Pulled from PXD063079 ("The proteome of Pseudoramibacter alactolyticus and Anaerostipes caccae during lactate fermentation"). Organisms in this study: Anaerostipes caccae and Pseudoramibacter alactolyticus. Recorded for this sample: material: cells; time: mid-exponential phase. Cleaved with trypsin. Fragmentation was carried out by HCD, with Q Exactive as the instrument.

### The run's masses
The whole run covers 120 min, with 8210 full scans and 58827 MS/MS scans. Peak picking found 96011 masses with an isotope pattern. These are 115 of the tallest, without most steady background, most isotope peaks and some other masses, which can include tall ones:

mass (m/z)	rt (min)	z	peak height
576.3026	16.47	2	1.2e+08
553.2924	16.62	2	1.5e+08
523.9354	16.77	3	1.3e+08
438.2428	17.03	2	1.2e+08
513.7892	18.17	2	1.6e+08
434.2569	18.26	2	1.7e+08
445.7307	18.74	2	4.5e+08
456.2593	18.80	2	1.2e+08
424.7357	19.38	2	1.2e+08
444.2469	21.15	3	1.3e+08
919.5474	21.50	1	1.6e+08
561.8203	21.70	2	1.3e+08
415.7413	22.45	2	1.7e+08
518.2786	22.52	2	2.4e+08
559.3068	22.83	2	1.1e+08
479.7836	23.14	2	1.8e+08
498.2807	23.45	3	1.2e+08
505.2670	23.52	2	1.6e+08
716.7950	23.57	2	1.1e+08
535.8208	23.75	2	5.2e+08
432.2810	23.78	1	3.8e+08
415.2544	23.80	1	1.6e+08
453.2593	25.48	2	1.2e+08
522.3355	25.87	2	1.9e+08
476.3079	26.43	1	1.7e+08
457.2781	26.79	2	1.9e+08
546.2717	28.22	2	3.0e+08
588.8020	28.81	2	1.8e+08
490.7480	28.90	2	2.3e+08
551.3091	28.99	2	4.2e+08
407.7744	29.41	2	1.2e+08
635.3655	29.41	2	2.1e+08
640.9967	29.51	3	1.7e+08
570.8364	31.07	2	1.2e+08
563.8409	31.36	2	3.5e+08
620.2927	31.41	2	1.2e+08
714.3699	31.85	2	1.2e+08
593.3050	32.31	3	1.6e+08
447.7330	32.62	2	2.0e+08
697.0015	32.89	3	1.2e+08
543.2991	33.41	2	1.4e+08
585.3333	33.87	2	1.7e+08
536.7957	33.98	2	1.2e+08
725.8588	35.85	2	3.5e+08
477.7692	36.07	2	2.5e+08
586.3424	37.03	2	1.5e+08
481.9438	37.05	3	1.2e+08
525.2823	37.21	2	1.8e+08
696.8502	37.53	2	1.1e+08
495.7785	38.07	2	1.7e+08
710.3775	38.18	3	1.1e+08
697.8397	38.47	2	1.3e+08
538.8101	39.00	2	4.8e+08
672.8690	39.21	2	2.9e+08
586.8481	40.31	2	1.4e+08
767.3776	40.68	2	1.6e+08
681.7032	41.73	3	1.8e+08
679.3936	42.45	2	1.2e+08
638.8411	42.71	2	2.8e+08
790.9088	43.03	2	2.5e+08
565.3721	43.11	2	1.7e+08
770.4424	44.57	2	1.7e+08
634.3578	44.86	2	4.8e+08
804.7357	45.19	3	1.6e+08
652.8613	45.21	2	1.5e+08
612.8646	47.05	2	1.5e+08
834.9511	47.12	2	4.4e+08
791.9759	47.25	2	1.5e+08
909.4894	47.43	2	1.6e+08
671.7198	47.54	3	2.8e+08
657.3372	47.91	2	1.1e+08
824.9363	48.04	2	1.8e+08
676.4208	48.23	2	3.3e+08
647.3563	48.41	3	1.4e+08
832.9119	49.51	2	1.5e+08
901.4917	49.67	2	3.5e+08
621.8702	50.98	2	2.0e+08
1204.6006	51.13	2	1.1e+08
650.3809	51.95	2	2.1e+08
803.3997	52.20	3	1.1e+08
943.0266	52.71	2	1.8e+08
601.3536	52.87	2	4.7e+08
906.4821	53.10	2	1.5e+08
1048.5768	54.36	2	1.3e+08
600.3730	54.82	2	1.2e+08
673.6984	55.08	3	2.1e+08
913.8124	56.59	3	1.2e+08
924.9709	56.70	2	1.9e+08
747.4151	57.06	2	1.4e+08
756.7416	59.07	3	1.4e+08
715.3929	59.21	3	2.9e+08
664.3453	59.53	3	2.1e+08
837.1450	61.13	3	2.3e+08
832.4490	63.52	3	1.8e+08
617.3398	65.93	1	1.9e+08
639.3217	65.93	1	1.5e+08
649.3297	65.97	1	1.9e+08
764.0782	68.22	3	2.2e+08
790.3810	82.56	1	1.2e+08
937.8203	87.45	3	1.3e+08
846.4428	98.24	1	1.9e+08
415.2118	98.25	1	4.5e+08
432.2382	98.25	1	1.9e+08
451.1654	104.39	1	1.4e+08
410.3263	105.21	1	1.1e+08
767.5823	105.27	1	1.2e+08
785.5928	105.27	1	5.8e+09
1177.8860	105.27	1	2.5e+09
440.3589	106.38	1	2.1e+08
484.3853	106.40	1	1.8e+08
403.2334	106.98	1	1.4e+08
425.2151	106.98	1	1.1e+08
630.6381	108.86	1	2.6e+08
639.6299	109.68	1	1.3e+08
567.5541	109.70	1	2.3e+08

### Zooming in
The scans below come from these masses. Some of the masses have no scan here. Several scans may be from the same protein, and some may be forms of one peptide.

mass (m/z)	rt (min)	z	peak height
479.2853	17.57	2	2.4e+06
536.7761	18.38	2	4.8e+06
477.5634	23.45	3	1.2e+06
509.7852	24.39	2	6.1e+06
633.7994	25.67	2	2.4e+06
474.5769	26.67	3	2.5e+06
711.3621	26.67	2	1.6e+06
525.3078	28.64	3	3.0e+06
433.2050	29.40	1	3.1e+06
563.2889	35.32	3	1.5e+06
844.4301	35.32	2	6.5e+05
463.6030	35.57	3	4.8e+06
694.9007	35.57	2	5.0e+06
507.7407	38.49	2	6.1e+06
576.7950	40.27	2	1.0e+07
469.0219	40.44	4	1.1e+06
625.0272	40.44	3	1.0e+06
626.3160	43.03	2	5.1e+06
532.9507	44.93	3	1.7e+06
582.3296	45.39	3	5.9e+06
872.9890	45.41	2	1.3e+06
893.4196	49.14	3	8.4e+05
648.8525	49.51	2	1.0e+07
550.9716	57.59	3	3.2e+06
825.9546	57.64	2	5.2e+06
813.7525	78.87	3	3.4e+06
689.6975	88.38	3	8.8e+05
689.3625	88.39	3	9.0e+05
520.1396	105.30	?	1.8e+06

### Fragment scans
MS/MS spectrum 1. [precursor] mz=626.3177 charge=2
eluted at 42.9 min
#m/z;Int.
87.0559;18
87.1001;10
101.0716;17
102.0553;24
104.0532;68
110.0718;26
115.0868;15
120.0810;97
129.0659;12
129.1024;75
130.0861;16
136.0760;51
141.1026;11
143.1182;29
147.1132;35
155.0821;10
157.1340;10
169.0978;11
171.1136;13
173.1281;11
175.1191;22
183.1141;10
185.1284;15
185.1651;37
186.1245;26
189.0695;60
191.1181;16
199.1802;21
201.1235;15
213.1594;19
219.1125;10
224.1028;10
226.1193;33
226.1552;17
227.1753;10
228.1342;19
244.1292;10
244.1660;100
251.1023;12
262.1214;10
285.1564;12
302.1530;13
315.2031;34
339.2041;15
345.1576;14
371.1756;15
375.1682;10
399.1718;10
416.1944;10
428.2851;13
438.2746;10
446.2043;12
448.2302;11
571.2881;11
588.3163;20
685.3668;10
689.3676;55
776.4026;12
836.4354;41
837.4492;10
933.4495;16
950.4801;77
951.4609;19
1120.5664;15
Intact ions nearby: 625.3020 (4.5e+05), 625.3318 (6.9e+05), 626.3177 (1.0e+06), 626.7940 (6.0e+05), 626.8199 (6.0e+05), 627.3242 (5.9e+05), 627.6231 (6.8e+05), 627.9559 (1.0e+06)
What each peak is: imm N = 87.06, imm M = 104.05, imm F = 120.08, y1-H2O = 129.10, y1-NH3 = 130.09, int AP-CO = 141.10, int GI-CO = 143.12, y1 = 147.11, int LA-CO = 157.13, int AP = 169.10, int GI = 171.11, int LA = 185.13, b2 = 189.07, y2-H2O = 226.16, int IN = 228.13, y2 = 244.17, int NF = 262.12, int GIN = 285.16, b3 = 302.15, y3 = 315.20, int C[+57.0215]LA = 345.16, int TC[+57.0215]L = 375.17, b4-NH3 = 399.17, b4 = 416.19, y4 = 428.29, int TC[+57.0215]LA = 446.20, y5-NH3 = 571.29, y5 = 588.32, y6 = 689.37, y7 = 836.44, y8-NH3 = 933.45, y8 = 950.48, y10 = 1120.57
Possible sequences:
- MGINFTC[+57.0215]LAPK (0.99)

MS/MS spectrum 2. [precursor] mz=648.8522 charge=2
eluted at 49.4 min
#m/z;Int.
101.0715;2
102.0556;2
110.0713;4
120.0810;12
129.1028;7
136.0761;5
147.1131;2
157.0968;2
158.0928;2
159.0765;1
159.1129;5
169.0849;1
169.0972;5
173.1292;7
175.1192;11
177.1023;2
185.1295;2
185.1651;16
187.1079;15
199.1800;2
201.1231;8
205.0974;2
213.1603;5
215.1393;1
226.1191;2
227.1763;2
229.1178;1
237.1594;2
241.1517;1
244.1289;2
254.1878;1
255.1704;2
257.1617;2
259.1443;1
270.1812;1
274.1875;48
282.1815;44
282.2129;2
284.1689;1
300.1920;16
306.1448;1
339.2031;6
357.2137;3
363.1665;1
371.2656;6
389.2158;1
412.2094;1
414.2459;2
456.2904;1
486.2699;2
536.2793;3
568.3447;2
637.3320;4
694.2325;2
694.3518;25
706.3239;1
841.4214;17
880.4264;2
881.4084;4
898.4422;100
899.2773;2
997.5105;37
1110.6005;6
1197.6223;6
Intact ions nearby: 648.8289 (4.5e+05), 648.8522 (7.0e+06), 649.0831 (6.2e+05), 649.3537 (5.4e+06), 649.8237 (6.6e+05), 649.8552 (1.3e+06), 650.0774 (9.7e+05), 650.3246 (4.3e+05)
What each peak is: imm F = 120.08, int VG-CO = 129.10, int VG = 157.10, y1-NH3 = 158.09, int GT = 159.08, a2 = 159.11, b2-H2O = 169.10, int SL-CO = 173.13, y1 = 175.12, int GF-CO = 177.10, int LV-CO = 185.17, b2 = 187.11, int SL = 201.12, int GF = 205.10, int LV = 213.16, y2-NH3 = 257.16, int LVG = 270.18, y2 = 274.19, b3-H2O = 282.18, b3 = 300.19, int FGT = 306.14, int SLVG = 357.21, int GFGT = 363.17, y3 = 389.22, y7-H2O^2 = 412.21, y4 = 536.28, y5 = 637.33, y6 = 694.35, y7 = 841.42, y8-H2O = 880.43, y8-NH3 = 881.41, y8 = 898.44, y9 = 997.51, y10 = 1110.60, y11 = 1197.62
Possible sequences:
- VSLVGFGTFDVR (0.99)

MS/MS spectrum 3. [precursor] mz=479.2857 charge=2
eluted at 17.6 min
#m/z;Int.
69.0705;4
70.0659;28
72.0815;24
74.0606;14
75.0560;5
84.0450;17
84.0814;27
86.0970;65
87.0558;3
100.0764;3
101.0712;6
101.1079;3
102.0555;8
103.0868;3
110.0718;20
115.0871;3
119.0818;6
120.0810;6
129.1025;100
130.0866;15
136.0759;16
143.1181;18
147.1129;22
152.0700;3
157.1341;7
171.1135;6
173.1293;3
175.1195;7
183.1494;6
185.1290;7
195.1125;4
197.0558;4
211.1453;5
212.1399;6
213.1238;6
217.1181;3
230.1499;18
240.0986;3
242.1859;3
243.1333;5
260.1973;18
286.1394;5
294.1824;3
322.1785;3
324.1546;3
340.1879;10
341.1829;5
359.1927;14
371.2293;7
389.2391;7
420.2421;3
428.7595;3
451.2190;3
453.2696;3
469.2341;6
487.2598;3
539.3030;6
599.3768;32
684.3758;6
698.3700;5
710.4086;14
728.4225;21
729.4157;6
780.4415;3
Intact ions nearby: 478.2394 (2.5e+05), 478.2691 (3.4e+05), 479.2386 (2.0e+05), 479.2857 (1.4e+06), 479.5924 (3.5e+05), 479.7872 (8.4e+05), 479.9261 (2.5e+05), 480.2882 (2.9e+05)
What each peak is: imm P = 70.07, a1 = 74.06, imm E-H2O = 84.05, imm K-NH3 = 84.08, imm L/I = 86.10, imm K = 101.11, imm E = 102.06, y1-H2O = 129.10, y1-NH3 = 130.09, y1 = 147.11, int PI-CO = 183.15, int PI = 211.15, b2-H2O = 212.14, b2-NH3 = 213.12, b2 = 230.15, y2-H2O = 242.19, int IE = 243.13, y2 = 260.20, int EPI-H2O = 322.18, int EPI = 340.19, b3-H2O = 341.18, b3 = 359.19, y3-H2O = 371.23, y3 = 389.24, y7^2 = 428.76, int PIEI = 453.27, y5 = 599.38, b6 = 698.37, y6-H2O = 710.41, y6 = 728.42
Possible sequences:
- TKEPIEIK (0.99)

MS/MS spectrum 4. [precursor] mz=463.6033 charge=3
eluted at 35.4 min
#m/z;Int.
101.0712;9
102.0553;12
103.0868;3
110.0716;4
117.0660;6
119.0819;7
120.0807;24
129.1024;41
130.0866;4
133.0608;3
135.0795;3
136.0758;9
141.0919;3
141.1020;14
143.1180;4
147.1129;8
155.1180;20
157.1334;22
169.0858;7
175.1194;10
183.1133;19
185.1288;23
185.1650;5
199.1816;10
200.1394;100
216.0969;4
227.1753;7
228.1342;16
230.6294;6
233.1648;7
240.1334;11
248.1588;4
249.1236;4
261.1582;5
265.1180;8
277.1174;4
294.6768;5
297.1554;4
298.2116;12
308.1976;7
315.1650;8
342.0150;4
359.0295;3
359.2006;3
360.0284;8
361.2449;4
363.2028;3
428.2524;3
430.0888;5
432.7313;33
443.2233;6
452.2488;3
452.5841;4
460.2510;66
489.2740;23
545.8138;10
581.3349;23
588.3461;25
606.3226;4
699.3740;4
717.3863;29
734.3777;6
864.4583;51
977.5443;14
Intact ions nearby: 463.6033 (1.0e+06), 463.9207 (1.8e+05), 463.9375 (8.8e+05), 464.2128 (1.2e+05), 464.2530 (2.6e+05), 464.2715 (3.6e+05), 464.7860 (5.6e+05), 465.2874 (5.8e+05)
What each peak is: imm E = 102.06, imm F = 120.08, int IA-CO = 157.13, y1 = 175.12, int IA = 185.13, int LI-CO = 199.18, a2 = 200.14, int LI = 227.18, b2 = 228.13, y4^2 = 230.63, int IF-CO = 233.16, int FE-CO = 249.12, int IF = 261.16, int FE = 277.12, y5^2 = 294.68, int IAL = 298.21, y6^2 = 359.20, y3 = 363.20, y7^2 = 432.73, y4-NH3 = 443.22, y4 = 460.25, y8^2 = 489.27, y9^2 = 545.81, y10^2 = 581.33, y5 = 588.35, y6-H2O = 699.37, y6 = 717.39, y7 = 864.46, y8 = 977.54
Possible sequences:
- NIALIFEKPSTR (0.99)

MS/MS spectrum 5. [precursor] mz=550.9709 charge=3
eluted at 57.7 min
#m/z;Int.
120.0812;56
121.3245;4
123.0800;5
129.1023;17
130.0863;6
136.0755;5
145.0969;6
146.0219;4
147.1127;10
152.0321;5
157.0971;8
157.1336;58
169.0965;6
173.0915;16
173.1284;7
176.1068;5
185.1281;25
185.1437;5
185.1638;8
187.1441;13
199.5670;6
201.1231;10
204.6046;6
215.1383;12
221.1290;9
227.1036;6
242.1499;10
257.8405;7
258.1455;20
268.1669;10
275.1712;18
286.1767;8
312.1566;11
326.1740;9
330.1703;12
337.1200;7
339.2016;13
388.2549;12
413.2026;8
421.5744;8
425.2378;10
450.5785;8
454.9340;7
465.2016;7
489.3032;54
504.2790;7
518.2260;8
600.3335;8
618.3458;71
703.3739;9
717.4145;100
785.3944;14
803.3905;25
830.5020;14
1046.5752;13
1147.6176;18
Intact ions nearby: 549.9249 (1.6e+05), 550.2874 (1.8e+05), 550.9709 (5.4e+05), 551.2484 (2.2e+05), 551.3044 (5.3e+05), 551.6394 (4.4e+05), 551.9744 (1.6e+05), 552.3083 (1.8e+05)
What each peak is: imm F = 120.08, y1-H2O = 129.10, y1-NH3 = 130.09, int TA-CO = 145.10, y1 = 147.11, a2 = 157.13, int TA = 173.09, b2 = 185.13, int LT-CO = 187.14, int LT = 215.14, int LQ = 242.15, y2-NH3 = 258.15, b3-H2O = 268.17, y2 = 275.17, b3 = 286.18, b4-H2O = 339.20, y3 = 388.25, int FTDT = 465.20, y4 = 489.30, b5 = 504.28, y5-H2O = 600.33, y5 = 618.35, y6 = 717.41, b8-H2O = 803.39, y7 = 830.50, y9 = 1046.58, y10 = 1147.62
Possible sequences:
- ALTAFTDTIVETLQK (0.99)

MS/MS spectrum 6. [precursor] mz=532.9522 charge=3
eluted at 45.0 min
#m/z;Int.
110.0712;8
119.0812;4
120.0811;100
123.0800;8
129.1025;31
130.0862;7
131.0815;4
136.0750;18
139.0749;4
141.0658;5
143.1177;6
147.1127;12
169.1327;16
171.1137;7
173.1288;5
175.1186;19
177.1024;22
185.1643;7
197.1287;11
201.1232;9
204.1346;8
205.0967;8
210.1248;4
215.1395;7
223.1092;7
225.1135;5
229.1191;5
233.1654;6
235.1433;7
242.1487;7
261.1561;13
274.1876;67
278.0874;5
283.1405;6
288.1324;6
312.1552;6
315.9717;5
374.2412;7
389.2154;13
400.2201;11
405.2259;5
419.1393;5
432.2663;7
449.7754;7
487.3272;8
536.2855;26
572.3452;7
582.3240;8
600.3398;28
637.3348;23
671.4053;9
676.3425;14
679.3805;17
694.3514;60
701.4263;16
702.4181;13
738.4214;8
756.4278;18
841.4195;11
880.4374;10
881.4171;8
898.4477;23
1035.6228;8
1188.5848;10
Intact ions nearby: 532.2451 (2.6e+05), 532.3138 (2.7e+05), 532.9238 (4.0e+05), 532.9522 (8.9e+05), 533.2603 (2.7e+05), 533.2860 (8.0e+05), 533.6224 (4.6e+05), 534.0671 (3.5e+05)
Compared with scan 2, the neutral mass is about 300.14 Da heavier. The peaks in common include scan 2's y1, y2, y3, y4, y5, y6, y7 and y8. Moved by the same mass: scan 2's b3 to 600.34 (b6 here).
What each peak is: imm F = 120.08, int SL-CO = 173.13, y1 = 175.12, int GF-CO = 177.10, int SL = 201.12, int GF = 205.10, y2 = 274.19, b3-H2O = 283.14, y3 = 389.22, b4 = 400.22, y4 = 536.29, a6 = 572.35, b6-H2O = 582.32, b6 = 600.34, y5 = 637.33, y6-H2O = 676.34, y6 = 694.35, b8-H2O = 738.42, b8 = 756.43, y7 = 841.42, y8-H2O = 880.44, y8-NH3 = 881.42, y8 = 898.45
Possible sequences:
- GDKVSLVGFGTFDVR (0.99)

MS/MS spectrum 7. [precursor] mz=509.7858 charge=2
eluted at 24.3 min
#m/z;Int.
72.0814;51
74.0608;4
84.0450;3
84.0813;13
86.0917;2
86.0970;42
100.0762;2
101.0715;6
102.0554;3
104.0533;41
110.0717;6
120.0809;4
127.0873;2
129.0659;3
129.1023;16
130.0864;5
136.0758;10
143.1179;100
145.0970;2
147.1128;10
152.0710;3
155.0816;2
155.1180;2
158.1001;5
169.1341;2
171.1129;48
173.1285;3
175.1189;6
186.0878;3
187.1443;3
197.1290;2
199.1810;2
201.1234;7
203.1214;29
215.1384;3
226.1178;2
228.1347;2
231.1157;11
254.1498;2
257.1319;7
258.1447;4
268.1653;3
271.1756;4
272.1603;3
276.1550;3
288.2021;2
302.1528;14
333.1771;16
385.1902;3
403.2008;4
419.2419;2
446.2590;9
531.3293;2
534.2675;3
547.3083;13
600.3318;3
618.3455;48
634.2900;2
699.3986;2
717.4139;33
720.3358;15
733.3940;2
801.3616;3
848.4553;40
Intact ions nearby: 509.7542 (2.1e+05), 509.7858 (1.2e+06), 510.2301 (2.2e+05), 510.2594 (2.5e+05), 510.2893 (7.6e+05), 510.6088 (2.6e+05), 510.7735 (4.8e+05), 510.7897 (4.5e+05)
What each peak is: imm V = 72.08, imm T = 74.06, imm E-H2O = 84.05, imm K-NH3 = 84.08, imm L/I = 86.10, imm E = 102.06, imm M = 104.05, y1-H2O = 129.10, y1-NH3 = 130.09, a2 = 143.12, y1 = 147.11, b2 = 171.11, int TL-CO = 187.14, int TL-H2O = 197.13, int VM-CO = 203.12, int TL = 215.14, int VM = 231.12, int VAT-H2O = 254.15, y2-H2O = 258.14, int VAT = 272.16, y2 = 276.16, b3 = 302.15, y3 = 333.18, int MVAT = 403.20, y4 = 446.26, y5 = 547.31, y6-H2O = 600.33, y6 = 618.35, y7-H2O = 699.40, y7 = 717.41, y8 = 848.46
Possible sequences:
- AVMVATLGEK (0.99)

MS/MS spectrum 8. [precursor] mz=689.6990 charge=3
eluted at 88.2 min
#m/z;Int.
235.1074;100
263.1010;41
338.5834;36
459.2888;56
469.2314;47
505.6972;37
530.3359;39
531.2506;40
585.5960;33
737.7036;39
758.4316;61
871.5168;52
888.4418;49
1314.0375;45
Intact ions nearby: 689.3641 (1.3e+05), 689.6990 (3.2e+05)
What each peak is: a2 = 235.11, b2 = 263.10, y4 = 459.29, y7 = 758.43, y8 = 871.52
Possible sequences:
- DFTPEEISYLLDLAAQLK with an M+1 precursor (0.90)

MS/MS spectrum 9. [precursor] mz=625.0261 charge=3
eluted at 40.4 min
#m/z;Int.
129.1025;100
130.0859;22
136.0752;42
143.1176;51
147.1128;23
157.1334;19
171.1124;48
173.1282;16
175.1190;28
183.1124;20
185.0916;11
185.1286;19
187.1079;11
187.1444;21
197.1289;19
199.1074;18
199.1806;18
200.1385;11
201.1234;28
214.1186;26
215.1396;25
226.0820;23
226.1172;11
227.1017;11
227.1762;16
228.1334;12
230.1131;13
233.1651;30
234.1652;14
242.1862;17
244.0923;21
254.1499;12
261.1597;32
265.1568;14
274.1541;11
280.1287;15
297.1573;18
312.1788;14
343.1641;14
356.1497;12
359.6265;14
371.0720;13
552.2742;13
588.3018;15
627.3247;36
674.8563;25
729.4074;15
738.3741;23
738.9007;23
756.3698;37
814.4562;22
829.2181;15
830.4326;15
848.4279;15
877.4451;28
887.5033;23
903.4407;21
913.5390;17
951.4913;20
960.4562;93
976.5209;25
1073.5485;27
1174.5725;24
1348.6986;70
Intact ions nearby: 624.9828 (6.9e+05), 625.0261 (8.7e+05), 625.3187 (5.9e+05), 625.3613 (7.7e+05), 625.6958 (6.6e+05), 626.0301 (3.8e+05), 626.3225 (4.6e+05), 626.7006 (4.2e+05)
What each peak is: y1-H2O = 129.10, y1-NH3 = 130.09, a2 = 143.12, y1 = 147.11, b2 = 171.11, y11^2 = 674.86, y12^2 = 738.90, y7 = 877.45, y15^2 = 887.50, y8 = 976.52, y11 = 1348.70
Possible sequences:
- VALLKPFQVNDELMKK (0.90)
Probably co-isolated: ENVNLQTLGFESDIHR (3+, m/z 624.65): y1 = 175.12, b2 = 244.09, y2 = 312.18, b3 = 343.16, y5 = 627.32, y6 = 756.37, y7 = 903.44, y8 = 960.46, y9 = 1073.55

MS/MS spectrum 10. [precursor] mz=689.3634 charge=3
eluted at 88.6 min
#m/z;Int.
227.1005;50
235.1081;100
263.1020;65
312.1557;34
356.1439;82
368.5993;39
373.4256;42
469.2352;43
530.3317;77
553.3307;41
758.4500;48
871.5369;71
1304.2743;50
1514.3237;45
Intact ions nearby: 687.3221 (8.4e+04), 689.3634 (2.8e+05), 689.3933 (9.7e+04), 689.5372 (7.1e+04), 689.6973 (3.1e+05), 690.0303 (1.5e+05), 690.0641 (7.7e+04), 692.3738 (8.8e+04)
What each peak is: int PE = 227.10, a2 = 235.11, b2 = 263.10, int PEE = 356.14, y5 = 530.33, y7 = 758.45, y8 = 871.54
Possible sequences:
- DFTPEEISYLLDLAAQLK (0.60)

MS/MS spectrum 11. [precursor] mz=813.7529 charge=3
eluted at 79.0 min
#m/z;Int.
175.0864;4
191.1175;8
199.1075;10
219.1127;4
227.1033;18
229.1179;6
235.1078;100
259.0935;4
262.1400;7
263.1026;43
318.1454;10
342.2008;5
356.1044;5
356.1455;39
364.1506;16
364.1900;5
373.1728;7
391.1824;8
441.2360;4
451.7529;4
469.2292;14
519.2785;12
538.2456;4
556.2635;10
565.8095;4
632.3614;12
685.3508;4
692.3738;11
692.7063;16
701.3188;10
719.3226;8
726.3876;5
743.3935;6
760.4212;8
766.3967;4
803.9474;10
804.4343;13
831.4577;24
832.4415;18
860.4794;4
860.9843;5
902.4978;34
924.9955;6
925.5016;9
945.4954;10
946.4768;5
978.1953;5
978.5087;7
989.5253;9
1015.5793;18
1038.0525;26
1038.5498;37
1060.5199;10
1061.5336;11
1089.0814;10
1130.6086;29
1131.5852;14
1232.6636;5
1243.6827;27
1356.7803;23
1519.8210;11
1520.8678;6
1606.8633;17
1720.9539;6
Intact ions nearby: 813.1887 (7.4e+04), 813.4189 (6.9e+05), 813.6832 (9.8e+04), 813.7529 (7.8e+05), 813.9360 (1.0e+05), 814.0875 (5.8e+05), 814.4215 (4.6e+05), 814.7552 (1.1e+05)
What each peak is: int TP = 199.11, int PE = 227.10, int LD = 229.12, a2 = 235.11, int EE = 259.09, y2 = 262.14, b2 = 263.10, int LLD = 342.20, int PEE = 356.15, b3 = 364.15, int ISY = 364.19, y3-H2O = 373.17, y3 = 391.18, y8^2 = 451.75, int PEEI = 469.23, y4 = 519.28, int PEEIS = 556.26, y10^2 = 565.81, y5 = 632.36, y18^3 = 692.37, y18^3 isotope = 692.71, int PEEISY = 719.32, y6-NH3 = 743.39, y6 = 760.42, y14^2 = 803.95, y7 = 831.46, y15^2 = 860.48, y15^2 isotope = 860.98, y8 = 902.50, y16^2 = 925.00, y16^2 isotope = 925.50, y17^2 = 989.53, y9 = 1015.58, y18^2 = 1038.05, y18^2 isotope = 1038.55, y10 = 1130.61, y11 = 1243.68, y12 = 1356.78, y13 = 1519.82, y14 = 1606.86
Possible sequences:
- DFTPEEISYLLDLAAQLKEDK with an M+1 precursor (0.99)

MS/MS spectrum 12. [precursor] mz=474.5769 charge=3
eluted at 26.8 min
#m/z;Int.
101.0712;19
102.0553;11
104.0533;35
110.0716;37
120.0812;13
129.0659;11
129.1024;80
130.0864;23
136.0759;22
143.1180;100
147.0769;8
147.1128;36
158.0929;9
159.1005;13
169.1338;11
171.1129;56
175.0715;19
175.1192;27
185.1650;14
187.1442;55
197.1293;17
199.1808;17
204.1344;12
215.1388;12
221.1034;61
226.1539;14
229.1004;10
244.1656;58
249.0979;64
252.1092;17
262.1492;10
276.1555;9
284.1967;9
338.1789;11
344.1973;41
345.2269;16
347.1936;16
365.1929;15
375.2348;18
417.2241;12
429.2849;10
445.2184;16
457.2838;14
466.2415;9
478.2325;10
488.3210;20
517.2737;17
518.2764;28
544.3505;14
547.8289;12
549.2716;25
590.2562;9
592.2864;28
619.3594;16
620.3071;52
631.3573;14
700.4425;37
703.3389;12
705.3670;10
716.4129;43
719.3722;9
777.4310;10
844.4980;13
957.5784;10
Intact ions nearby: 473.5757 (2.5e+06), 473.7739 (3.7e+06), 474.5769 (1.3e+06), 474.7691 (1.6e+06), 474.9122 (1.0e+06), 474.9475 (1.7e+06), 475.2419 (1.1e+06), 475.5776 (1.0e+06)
What each peak is: imm E = 102.06, imm M = 104.05, y1-H2O = 129.10, y1-NH3 = 130.09, y1 = 147.11, y2 = 276.16, y3 = 347.19, y4 = 478.23, y5 = 549.27, b5 = 590.26, y6 = 620.31, b6 = 703.34, y7 = 719.37
Possible sequences:
- MNKSELVAAMAEK (0.99)
Probably co-isolated: TLNHLKPMLLSR (3+, m/z 474.95): y1 = 175.12, b2 = 215.14, y2 = 262.15, y3 = 375.23, b4 = 466.24, y4 = 488.32, y5 = 619.36, y6 = 716.41

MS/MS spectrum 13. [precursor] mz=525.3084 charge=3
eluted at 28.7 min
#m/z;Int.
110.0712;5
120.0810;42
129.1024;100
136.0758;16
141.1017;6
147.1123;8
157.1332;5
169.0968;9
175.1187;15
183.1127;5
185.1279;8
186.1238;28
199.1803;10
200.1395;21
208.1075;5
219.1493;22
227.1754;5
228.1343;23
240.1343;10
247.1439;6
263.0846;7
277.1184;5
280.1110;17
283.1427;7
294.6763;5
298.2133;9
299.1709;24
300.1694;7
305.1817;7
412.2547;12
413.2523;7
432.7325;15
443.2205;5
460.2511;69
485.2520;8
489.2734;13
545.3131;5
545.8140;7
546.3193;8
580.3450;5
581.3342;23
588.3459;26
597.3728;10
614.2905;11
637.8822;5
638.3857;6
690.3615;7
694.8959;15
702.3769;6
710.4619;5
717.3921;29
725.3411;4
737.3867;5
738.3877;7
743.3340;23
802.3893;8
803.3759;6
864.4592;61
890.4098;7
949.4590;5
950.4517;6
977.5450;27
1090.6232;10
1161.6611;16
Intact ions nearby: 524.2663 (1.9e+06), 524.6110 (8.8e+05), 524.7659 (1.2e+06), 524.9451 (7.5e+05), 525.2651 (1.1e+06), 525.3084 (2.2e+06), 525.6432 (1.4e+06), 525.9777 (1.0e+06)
Relative to scan 4, the neutral mass is about 185.12 Da heavier. Shared peaks include scan 4's y5^2, y6, y7, y7^2, y8, y8^2, y9^2 and y10^2. Moved by the same mass: scan 4's b2 to 413.25 (b4 here).
What each peak is: imm F = 120.08, int IA-CO = 157.13, b2-NH3 = 169.10, y1 = 175.12, int IA = 185.13, b2 = 186.12, int LI-CO = 199.18, int NI-CO = 200.14, int LI = 227.18, int NI = 228.13, int FE = 277.12, b3-NH3 = 283.14, y5^2 = 294.68, int IAL = 298.21, int NIA = 299.17, b3 = 300.17, int NIAL = 412.25, b4 = 413.25, y7^2 = 432.73, y4-NH3 = 443.22, y4 = 460.25, y8^2 = 489.27, y9^2 = 545.81, y9^2 isotope = 546.32, b6-NH3 = 580.35, y10^2 = 581.33, y5 = 588.35, b6 = 597.37, y11^2 = 637.88, y11^2 isotope = 638.39, y12^2 = 694.90, b7 = 710.46, y6 = 717.39, y7 = 864.46, y8 = 977.55, y9 = 1090.62, y10 = 1161.66
Possible sequences:
- GKNIALIFEKPSTR (0.99)

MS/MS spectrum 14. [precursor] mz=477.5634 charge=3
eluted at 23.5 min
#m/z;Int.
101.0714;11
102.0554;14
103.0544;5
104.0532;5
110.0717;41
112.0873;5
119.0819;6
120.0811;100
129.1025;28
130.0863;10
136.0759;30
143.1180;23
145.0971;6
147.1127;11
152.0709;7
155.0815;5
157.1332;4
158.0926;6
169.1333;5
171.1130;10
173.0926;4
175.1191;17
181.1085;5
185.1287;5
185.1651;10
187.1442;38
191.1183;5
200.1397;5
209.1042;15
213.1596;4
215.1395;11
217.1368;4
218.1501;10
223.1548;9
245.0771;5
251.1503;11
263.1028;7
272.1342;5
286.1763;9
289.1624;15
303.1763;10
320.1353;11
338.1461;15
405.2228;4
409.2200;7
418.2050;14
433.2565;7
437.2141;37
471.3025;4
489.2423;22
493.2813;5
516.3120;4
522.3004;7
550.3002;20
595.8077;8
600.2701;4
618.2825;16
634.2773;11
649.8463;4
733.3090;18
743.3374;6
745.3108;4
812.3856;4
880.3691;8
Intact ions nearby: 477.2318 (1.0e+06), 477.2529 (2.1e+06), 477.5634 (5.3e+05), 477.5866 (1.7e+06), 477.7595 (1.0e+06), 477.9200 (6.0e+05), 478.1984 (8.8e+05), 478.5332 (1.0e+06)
What each peak is: imm E = 102.06, imm H = 110.07, imm R-NH3 = 112.09, imm F = 120.08, y1-NH3 = 158.09, y1 = 175.12, a2 = 181.11, int VI-CO = 185.17, b2 = 209.10, int VI = 213.16, int DE = 245.08, int FD = 263.10, y2-NH3 = 272.13, y2 = 289.16, b3-H2O = 320.14, b3 = 338.15, a4 = 409.22, y3 = 418.21, b4 = 437.21, y4 = 489.24, a5 = 522.30, b5 = 550.30, y5-H2O = 600.27, y5 = 618.28, y6 = 733.31, b7 = 812.39, y7 = 880.37
Possible sequences:
- HAEVIFDEAENR with an M+1 precursor (0.99)

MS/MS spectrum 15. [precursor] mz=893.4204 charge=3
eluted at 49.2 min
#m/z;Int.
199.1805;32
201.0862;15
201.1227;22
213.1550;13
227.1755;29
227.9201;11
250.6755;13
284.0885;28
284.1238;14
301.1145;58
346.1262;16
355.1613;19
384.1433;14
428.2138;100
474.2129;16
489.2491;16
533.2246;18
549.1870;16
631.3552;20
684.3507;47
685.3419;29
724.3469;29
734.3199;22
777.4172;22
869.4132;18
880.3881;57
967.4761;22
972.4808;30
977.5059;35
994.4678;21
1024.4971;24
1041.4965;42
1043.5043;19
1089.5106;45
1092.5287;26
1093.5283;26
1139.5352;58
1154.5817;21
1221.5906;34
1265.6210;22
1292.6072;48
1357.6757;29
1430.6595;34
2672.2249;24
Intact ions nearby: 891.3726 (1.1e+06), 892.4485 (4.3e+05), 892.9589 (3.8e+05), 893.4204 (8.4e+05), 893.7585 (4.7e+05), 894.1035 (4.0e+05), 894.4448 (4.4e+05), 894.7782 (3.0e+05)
What each peak is: b3-NH3 = 284.09, b3 = 301.11, int TED = 346.13, y4 = 489.25, y7 = 880.39, y17^2 = 1024.50, y9 = 1092.53, y9 isotope = 1093.53, y19^2 = 1139.54, y10 = 1221.59, y11 = 1292.61
Possible sequences:
- GNEVTEDVFEKHAEVIFDEAENR with an M+1 precursor (0.90)

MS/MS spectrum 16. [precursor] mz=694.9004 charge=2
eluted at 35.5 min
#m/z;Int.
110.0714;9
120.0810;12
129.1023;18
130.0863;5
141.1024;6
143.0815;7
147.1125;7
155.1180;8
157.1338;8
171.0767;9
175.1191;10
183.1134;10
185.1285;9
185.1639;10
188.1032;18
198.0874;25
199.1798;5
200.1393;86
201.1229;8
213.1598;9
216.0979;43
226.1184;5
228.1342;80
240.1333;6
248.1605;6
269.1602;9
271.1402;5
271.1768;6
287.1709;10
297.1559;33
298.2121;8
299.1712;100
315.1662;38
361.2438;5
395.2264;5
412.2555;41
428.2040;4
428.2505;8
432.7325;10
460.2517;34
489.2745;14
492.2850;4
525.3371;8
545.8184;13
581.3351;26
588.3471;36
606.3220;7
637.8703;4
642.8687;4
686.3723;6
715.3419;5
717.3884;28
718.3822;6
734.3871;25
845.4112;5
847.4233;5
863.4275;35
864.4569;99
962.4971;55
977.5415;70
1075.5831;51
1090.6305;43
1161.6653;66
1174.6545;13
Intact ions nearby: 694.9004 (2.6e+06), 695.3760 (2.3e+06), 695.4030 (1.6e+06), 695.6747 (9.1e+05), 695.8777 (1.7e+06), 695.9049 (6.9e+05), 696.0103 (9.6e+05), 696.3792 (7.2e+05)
The same neutral mass as scan 4, at another charge and at about the same time. Recurring here: scan 4's y5, y6, y7, y7^2, y8, y8^2, y9^2 and y10^2.
What each peak is: imm F = 120.08, int IA-CO = 157.13, y1 = 175.12, int IA = 185.13, a2 = 200.14, b2 = 228.13, a3 = 271.18, int IAL = 298.21, b3 = 299.17, b4-NH3 = 395.23, b4 = 412.26, y7^2 = 432.73, y4 = 460.25, y8^2 = 489.27, b5 = 525.34, y9^2 = 545.82, y10^2 = 581.34, y5 = 588.35, y6 = 717.39, y7-NH3 = 847.42, y7 = 864.46, y8 = 977.54, y9 = 1090.63, y10 = 1161.67
Possible sequences:
- NIALIFEKPSTR (0.99)
Probably co-isolated: NTVIVEGANMLTK (2+, m/z 695.38): y1 = 147.11, b2 = 216.10, y2 = 248.16, b3 = 315.17, y3 = 361.24, b4 = 428.25, y4 = 492.29, y7 = 734.39, y8 = 863.43, y9 = 962.50, y10 = 1075.58, y11 = 1174.65

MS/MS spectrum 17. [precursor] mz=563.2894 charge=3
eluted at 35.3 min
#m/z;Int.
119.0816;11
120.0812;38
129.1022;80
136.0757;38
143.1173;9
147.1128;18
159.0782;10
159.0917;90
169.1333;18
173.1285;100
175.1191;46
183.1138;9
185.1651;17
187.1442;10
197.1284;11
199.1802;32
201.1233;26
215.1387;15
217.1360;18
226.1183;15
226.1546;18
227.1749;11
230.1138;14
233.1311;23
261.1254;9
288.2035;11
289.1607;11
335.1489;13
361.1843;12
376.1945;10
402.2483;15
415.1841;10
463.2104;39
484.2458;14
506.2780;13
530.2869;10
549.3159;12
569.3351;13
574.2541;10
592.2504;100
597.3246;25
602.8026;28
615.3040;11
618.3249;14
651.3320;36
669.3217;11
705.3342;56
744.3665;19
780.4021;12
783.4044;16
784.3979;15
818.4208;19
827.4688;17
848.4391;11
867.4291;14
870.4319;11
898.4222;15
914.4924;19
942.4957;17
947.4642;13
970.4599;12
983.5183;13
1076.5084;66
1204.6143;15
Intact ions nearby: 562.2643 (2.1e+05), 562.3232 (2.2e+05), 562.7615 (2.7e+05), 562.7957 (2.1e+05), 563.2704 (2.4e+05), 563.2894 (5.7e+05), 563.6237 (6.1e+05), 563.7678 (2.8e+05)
What each peak is: imm W = 159.09, a2 = 173.13, y1 = 175.12, b2-H2O = 183.11, int LI-CO = 199.18, b2 = 201.12, int PK = 226.15, int LI = 227.17, y2 = 335.15, y3 = 463.21, b4 = 484.25, y4 = 592.25, int PKEEL = 597.32, y9^2 = 602.80, y10^2 = 651.33, y5 = 705.33, y11^2 = 744.37, y6 = 818.42, b7 = 870.43, y7 = 947.46, b8 = 983.52, y8 = 1076.51, y9 = 1204.61
Possible sequences:
- SLWPKEELIEQC[+57.0215]R (0.99)

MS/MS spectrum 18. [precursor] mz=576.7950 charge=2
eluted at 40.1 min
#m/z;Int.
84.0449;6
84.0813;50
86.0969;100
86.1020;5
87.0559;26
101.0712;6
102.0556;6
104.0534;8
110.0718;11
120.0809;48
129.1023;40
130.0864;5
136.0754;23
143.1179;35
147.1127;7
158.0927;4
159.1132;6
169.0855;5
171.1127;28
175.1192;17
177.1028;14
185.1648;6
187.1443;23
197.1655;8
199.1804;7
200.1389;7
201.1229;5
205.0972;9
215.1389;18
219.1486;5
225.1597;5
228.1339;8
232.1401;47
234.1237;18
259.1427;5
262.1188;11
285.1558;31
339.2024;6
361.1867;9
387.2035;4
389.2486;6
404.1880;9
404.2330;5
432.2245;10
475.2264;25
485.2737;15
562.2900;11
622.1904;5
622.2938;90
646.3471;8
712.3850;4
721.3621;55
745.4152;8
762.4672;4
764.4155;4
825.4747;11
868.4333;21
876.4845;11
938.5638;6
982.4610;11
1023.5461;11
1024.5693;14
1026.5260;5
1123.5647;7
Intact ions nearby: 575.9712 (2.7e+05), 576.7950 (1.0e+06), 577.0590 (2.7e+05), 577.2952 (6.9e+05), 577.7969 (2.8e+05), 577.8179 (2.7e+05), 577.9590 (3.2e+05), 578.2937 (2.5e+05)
What each peak is: imm L/I = 86.10, imm N = 87.06, imm F = 120.08, a2 = 143.12, y1-NH3 = 158.09, b2 = 171.11, y1 = 175.12, int LN-CO = 200.14, int LN = 228.13, y2 = 232.14, int NF-CO = 234.12, int NF = 262.12, b3 = 285.16, y7^2 = 361.19, y4 = 404.19, b4 = 432.22, y5 = 475.23, y6 = 622.29, y7 = 721.36, y8 = 868.43
Possible sequences:
- GLNFVFAGDGR (0.99)
Probably co-isolated: GFLGVMPSGHVAADITR (3+, m/z 576.64): b2 = 205.10, y3 = 389.25, y6 = 646.35, y7 = 745.42, y10 = 1026.53

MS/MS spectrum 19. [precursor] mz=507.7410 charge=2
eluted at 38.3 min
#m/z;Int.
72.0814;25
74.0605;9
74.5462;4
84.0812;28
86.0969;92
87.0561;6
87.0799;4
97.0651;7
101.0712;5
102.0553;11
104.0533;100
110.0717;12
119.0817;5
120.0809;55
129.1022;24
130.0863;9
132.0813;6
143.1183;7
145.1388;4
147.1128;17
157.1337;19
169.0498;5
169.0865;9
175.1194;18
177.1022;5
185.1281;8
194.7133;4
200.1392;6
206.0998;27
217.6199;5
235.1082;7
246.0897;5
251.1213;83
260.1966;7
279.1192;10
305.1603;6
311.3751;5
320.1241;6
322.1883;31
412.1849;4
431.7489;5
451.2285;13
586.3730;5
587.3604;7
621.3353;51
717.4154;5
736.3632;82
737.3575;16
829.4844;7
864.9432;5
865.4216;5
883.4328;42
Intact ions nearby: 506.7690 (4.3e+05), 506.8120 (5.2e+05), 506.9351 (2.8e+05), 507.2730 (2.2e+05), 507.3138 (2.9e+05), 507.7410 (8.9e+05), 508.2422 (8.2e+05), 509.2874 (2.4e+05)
What each peak is: imm L/I = 86.10, imm E = 102.06, imm M = 104.05, imm F = 120.08, y1 = 175.12, a2 = 251.12, b2 = 279.12, y2-NH3 = 305.16, int FDG = 320.12, y2 = 322.19, y3 = 451.23, y5 = 621.34, y6 = 736.36, y7-H2O = 865.42, y7 = 883.43
Possible sequences:
- MFDGIEFR (0.99)

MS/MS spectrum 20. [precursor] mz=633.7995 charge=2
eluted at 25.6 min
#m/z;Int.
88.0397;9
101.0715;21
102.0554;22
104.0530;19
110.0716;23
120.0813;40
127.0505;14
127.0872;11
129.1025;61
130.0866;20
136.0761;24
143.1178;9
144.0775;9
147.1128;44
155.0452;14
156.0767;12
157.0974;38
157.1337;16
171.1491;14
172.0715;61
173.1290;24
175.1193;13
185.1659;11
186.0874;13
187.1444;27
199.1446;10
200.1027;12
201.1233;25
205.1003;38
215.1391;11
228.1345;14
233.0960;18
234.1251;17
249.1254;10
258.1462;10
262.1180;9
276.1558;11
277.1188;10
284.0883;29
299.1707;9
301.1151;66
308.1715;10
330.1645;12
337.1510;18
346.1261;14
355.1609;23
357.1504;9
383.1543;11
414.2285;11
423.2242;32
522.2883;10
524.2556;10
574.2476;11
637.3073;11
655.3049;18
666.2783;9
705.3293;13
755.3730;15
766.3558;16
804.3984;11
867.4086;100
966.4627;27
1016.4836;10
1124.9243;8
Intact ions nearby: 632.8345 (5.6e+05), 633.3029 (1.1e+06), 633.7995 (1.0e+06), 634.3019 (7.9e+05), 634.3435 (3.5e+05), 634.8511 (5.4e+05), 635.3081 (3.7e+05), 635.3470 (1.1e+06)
What each peak is: imm D = 88.04, imm E = 102.06, imm F = 120.08, y1-H2O = 129.10, y1-NH3 = 130.09, a2 = 144.08, y1 = 147.11, b2-NH3 = 155.05, b2 = 172.07, y2-H2O = 258.15, y2 = 276.16, b3-NH3 = 284.09, b3 = 301.12, int EVT = 330.16, int TED = 346.13, b4-NH3 = 383.15, y3 = 423.22, y4 = 522.29, y5 = 637.31, y6 = 766.36, y7 = 867.41, y8 = 966.46
Possible sequences:
- GNEVTEDVFEK (0.99)

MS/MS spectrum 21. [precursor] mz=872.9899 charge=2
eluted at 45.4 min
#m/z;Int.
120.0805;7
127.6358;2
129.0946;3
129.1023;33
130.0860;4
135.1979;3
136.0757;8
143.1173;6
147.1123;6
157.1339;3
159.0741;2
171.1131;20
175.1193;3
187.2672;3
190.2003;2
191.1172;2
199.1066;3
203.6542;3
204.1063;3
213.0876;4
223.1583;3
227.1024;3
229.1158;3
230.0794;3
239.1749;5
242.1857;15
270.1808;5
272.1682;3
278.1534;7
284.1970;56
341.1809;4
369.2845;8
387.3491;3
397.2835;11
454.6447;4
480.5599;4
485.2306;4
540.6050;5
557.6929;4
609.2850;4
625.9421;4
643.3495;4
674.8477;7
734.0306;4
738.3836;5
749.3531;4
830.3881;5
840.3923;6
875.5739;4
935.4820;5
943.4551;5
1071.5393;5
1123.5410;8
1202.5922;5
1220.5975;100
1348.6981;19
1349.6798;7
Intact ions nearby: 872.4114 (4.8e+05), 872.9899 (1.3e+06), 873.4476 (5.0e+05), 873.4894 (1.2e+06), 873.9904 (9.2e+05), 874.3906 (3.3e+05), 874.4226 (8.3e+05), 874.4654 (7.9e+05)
Against scan 9, the neutral mass is about 128.09 Da lighter. The peaks in common include that scan's b2 and y1. Moved by the same mass, divided by the ion's charge: scan 9's y7 to 749.35 (y6 here), y11 to 1220.60 (y10 here), y12^2 to 674.85 (y11^2 here).
What each peak is: imm F = 120.08, y1-H2O = 129.10, y1-NH3 = 130.09, a2 = 143.12, y1 = 147.11, b2 = 171.11, int ND = 230.08, int LK = 242.19, y2 = 278.15, b3 = 284.20, a4 = 369.28, b4 = 397.28, y11^2 = 674.85, y6 = 749.35, y9 = 1123.54, y10-H2O = 1202.59, y10 = 1220.60, y11 = 1348.70
Possible sequences:
- VALLKPFQVNDELMK (0.99)

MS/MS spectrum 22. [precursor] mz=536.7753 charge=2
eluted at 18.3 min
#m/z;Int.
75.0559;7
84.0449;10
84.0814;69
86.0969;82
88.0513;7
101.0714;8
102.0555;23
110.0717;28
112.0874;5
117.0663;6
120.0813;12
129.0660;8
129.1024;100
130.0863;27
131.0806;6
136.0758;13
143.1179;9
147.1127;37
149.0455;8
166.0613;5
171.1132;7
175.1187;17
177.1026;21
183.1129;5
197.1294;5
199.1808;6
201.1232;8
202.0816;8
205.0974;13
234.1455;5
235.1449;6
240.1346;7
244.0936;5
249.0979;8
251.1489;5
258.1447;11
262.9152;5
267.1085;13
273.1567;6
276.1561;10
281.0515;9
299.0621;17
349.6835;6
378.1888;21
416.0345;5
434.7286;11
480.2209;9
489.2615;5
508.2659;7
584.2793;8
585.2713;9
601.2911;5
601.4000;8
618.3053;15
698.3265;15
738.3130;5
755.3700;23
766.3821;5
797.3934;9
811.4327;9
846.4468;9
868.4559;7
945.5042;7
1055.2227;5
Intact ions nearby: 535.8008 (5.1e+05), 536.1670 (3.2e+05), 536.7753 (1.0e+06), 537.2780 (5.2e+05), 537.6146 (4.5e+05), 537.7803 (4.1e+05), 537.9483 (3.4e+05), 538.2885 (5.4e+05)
What each peak is: imm E-H2O = 84.04, imm K-NH3 = 84.08, imm L/I = 86.10, imm E = 102.06, imm H = 110.07, imm F = 120.08, y1-H2O = 129.10, y1-NH3 = 130.09, y1 = 147.11, a2 = 177.10, b2 = 205.10, int EN = 244.09, int HE-H2O = 249.10, int LH = 251.15, y2-H2O = 258.14, int HE = 267.11, y2 = 276.16, y6^2 = 378.19, y7^2 = 434.73, int HENV = 480.22, y4 = 489.26, y8^2 = 508.27, b5 = 584.28, y5-NH3 = 601.29, y5 = 618.31, b6 = 698.33, y6 = 755.37, b7 = 797.39, y7 = 868.46
Possible sequences:
- GFLHENVEK (0.99)

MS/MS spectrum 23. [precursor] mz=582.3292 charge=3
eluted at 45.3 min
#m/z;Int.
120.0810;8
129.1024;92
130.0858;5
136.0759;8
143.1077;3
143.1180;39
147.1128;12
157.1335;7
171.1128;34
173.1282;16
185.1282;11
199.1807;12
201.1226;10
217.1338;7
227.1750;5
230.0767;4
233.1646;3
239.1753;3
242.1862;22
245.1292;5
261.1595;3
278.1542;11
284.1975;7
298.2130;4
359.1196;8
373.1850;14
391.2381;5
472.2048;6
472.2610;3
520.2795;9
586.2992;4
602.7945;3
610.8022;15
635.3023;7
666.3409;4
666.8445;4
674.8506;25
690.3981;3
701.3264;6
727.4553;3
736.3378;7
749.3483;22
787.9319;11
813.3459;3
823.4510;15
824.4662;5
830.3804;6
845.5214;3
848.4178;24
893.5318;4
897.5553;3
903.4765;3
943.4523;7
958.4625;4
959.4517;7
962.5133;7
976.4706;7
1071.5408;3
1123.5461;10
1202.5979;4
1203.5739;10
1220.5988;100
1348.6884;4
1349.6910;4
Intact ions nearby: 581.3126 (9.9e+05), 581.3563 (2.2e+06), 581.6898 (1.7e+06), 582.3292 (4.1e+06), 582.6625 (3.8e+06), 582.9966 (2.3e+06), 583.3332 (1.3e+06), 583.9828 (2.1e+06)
Same neutral mass as scan 21, in a different charge state and at about the same time. Shared peaks include scan 21's b3, y1, y2, y6, y9, y10, y11 and y11^2.
What each peak is: imm F = 120.08, y1-H2O = 129.10, y1-NH3 = 130.09, a2 = 143.12, y1 = 147.11, int AL-CO = 157.13, b2 = 171.11, int AL = 185.13, int LL-CO = 199.18, int PF-CO = 217.13, int LL = 227.18, int ND = 230.08, int LK = 242.19, int PF = 245.13, y2 = 278.15, b3 = 284.20, int ALL = 298.21, int NDE = 359.12, int PFQ = 373.19, y3 = 391.24, int NDEL = 472.20, y4 = 520.28, int PFQVN = 586.30, y10^2 = 610.80, y5 = 635.30, y11-NH3^2 = 666.34, y11-NH3^2 isotope = 666.84, y11^2 = 674.85, int PFQVND = 701.33, y6 = 749.35, y13^2 = 787.93, y14^2 = 823.45, y7 = 848.42, b8 = 897.56, y8-H2O = 958.46, y8-NH3 = 959.45, y8 = 976.47, y9 = 1123.55, y10-H2O = 1202.60, y10-NH3 = 1203.57, y10 = 1220.60, y11 = 1348.69, y11 isotope = 1349.69
Possible sequences:
- VALLKPFQVNDELMK (0.99)

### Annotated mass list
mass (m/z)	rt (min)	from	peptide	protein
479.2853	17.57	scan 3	TKEPIEIK	hup
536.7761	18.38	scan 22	GFLHENVEK	argF
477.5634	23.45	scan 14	HAEVIFDEAENR with an M+1 precursor	argF
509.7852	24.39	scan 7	AVMVATLGEK	argF
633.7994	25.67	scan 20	GNEVTEDVFEK	argF
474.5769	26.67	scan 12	MNKSELVAAMAEK	hup
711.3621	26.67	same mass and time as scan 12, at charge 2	MNKSELVAAMAEK	hup
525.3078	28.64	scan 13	GKNIALIFEKPSTR	argF
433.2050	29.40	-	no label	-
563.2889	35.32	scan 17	SLWPKEELIEQC[+57.0215]R	argF
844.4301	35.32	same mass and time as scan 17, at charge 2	SLWPKEELIEQC[+57.0215]R	argF
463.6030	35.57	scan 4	NIALIFEKPSTR	argF
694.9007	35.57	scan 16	NIALIFEKPSTR	argF
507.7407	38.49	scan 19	MFDGIEFR	argF
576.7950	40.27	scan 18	GLNFVFAGDGR	argF
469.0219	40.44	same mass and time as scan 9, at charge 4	VALLKPFQVNDELMKK	argF
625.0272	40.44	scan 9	VALLKPFQVNDELMKK	argF
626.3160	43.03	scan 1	MGINFTC[+57.0215]LAPK	argF
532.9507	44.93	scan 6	GDKVSLVGFGTFDVR	hup
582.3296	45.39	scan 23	VALLKPFQVNDELMK	argF
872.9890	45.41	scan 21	VALLKPFQVNDELMK	argF
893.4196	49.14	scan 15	GNEVTEDVFEKHAEVIFDEAENR with an M+1 precursor	argF
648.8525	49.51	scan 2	VSLVGFGTFDVR	hup
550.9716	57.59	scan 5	ALTAFTDTIVETLQK	hup
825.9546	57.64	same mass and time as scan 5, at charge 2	ALTAFTDTIVETLQK	hup
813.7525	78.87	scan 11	DFTPEEISYLLDLAAQLKEDK with an M+1 precursor	argF
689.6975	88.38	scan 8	DFTPEEISYLLDLAAQLK with an M+1 precursor	argF
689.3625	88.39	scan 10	DFTPEEISYLLDLAAQLK (uncertain)	argF, if the peptide is right
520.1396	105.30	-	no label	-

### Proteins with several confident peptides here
- Scans 1, 4, 7, 8, 9, 11, 13, 14, 15, 16, 17, 18, 19, 20, 21, 22 and 23: 15 peptides of Ornithine carbamoyltransferase (argF, B0M9C8, Anaerostipes caccae). These scans cover residues 13-33, 44-57, 99-115, 153-163, 177-200, 243-258, 275-297 and 303-312 of its 312 residues. Scan 10 may belong here too.
- Scans 2, 3, 5, 6 and 12: 5 peptides of DNA-binding protein HU (hup, E6MGM2, Pseudoramibacter alactolyticus). These scans cover residues 1-13, 24-53 and 65-72 of its 91 residues.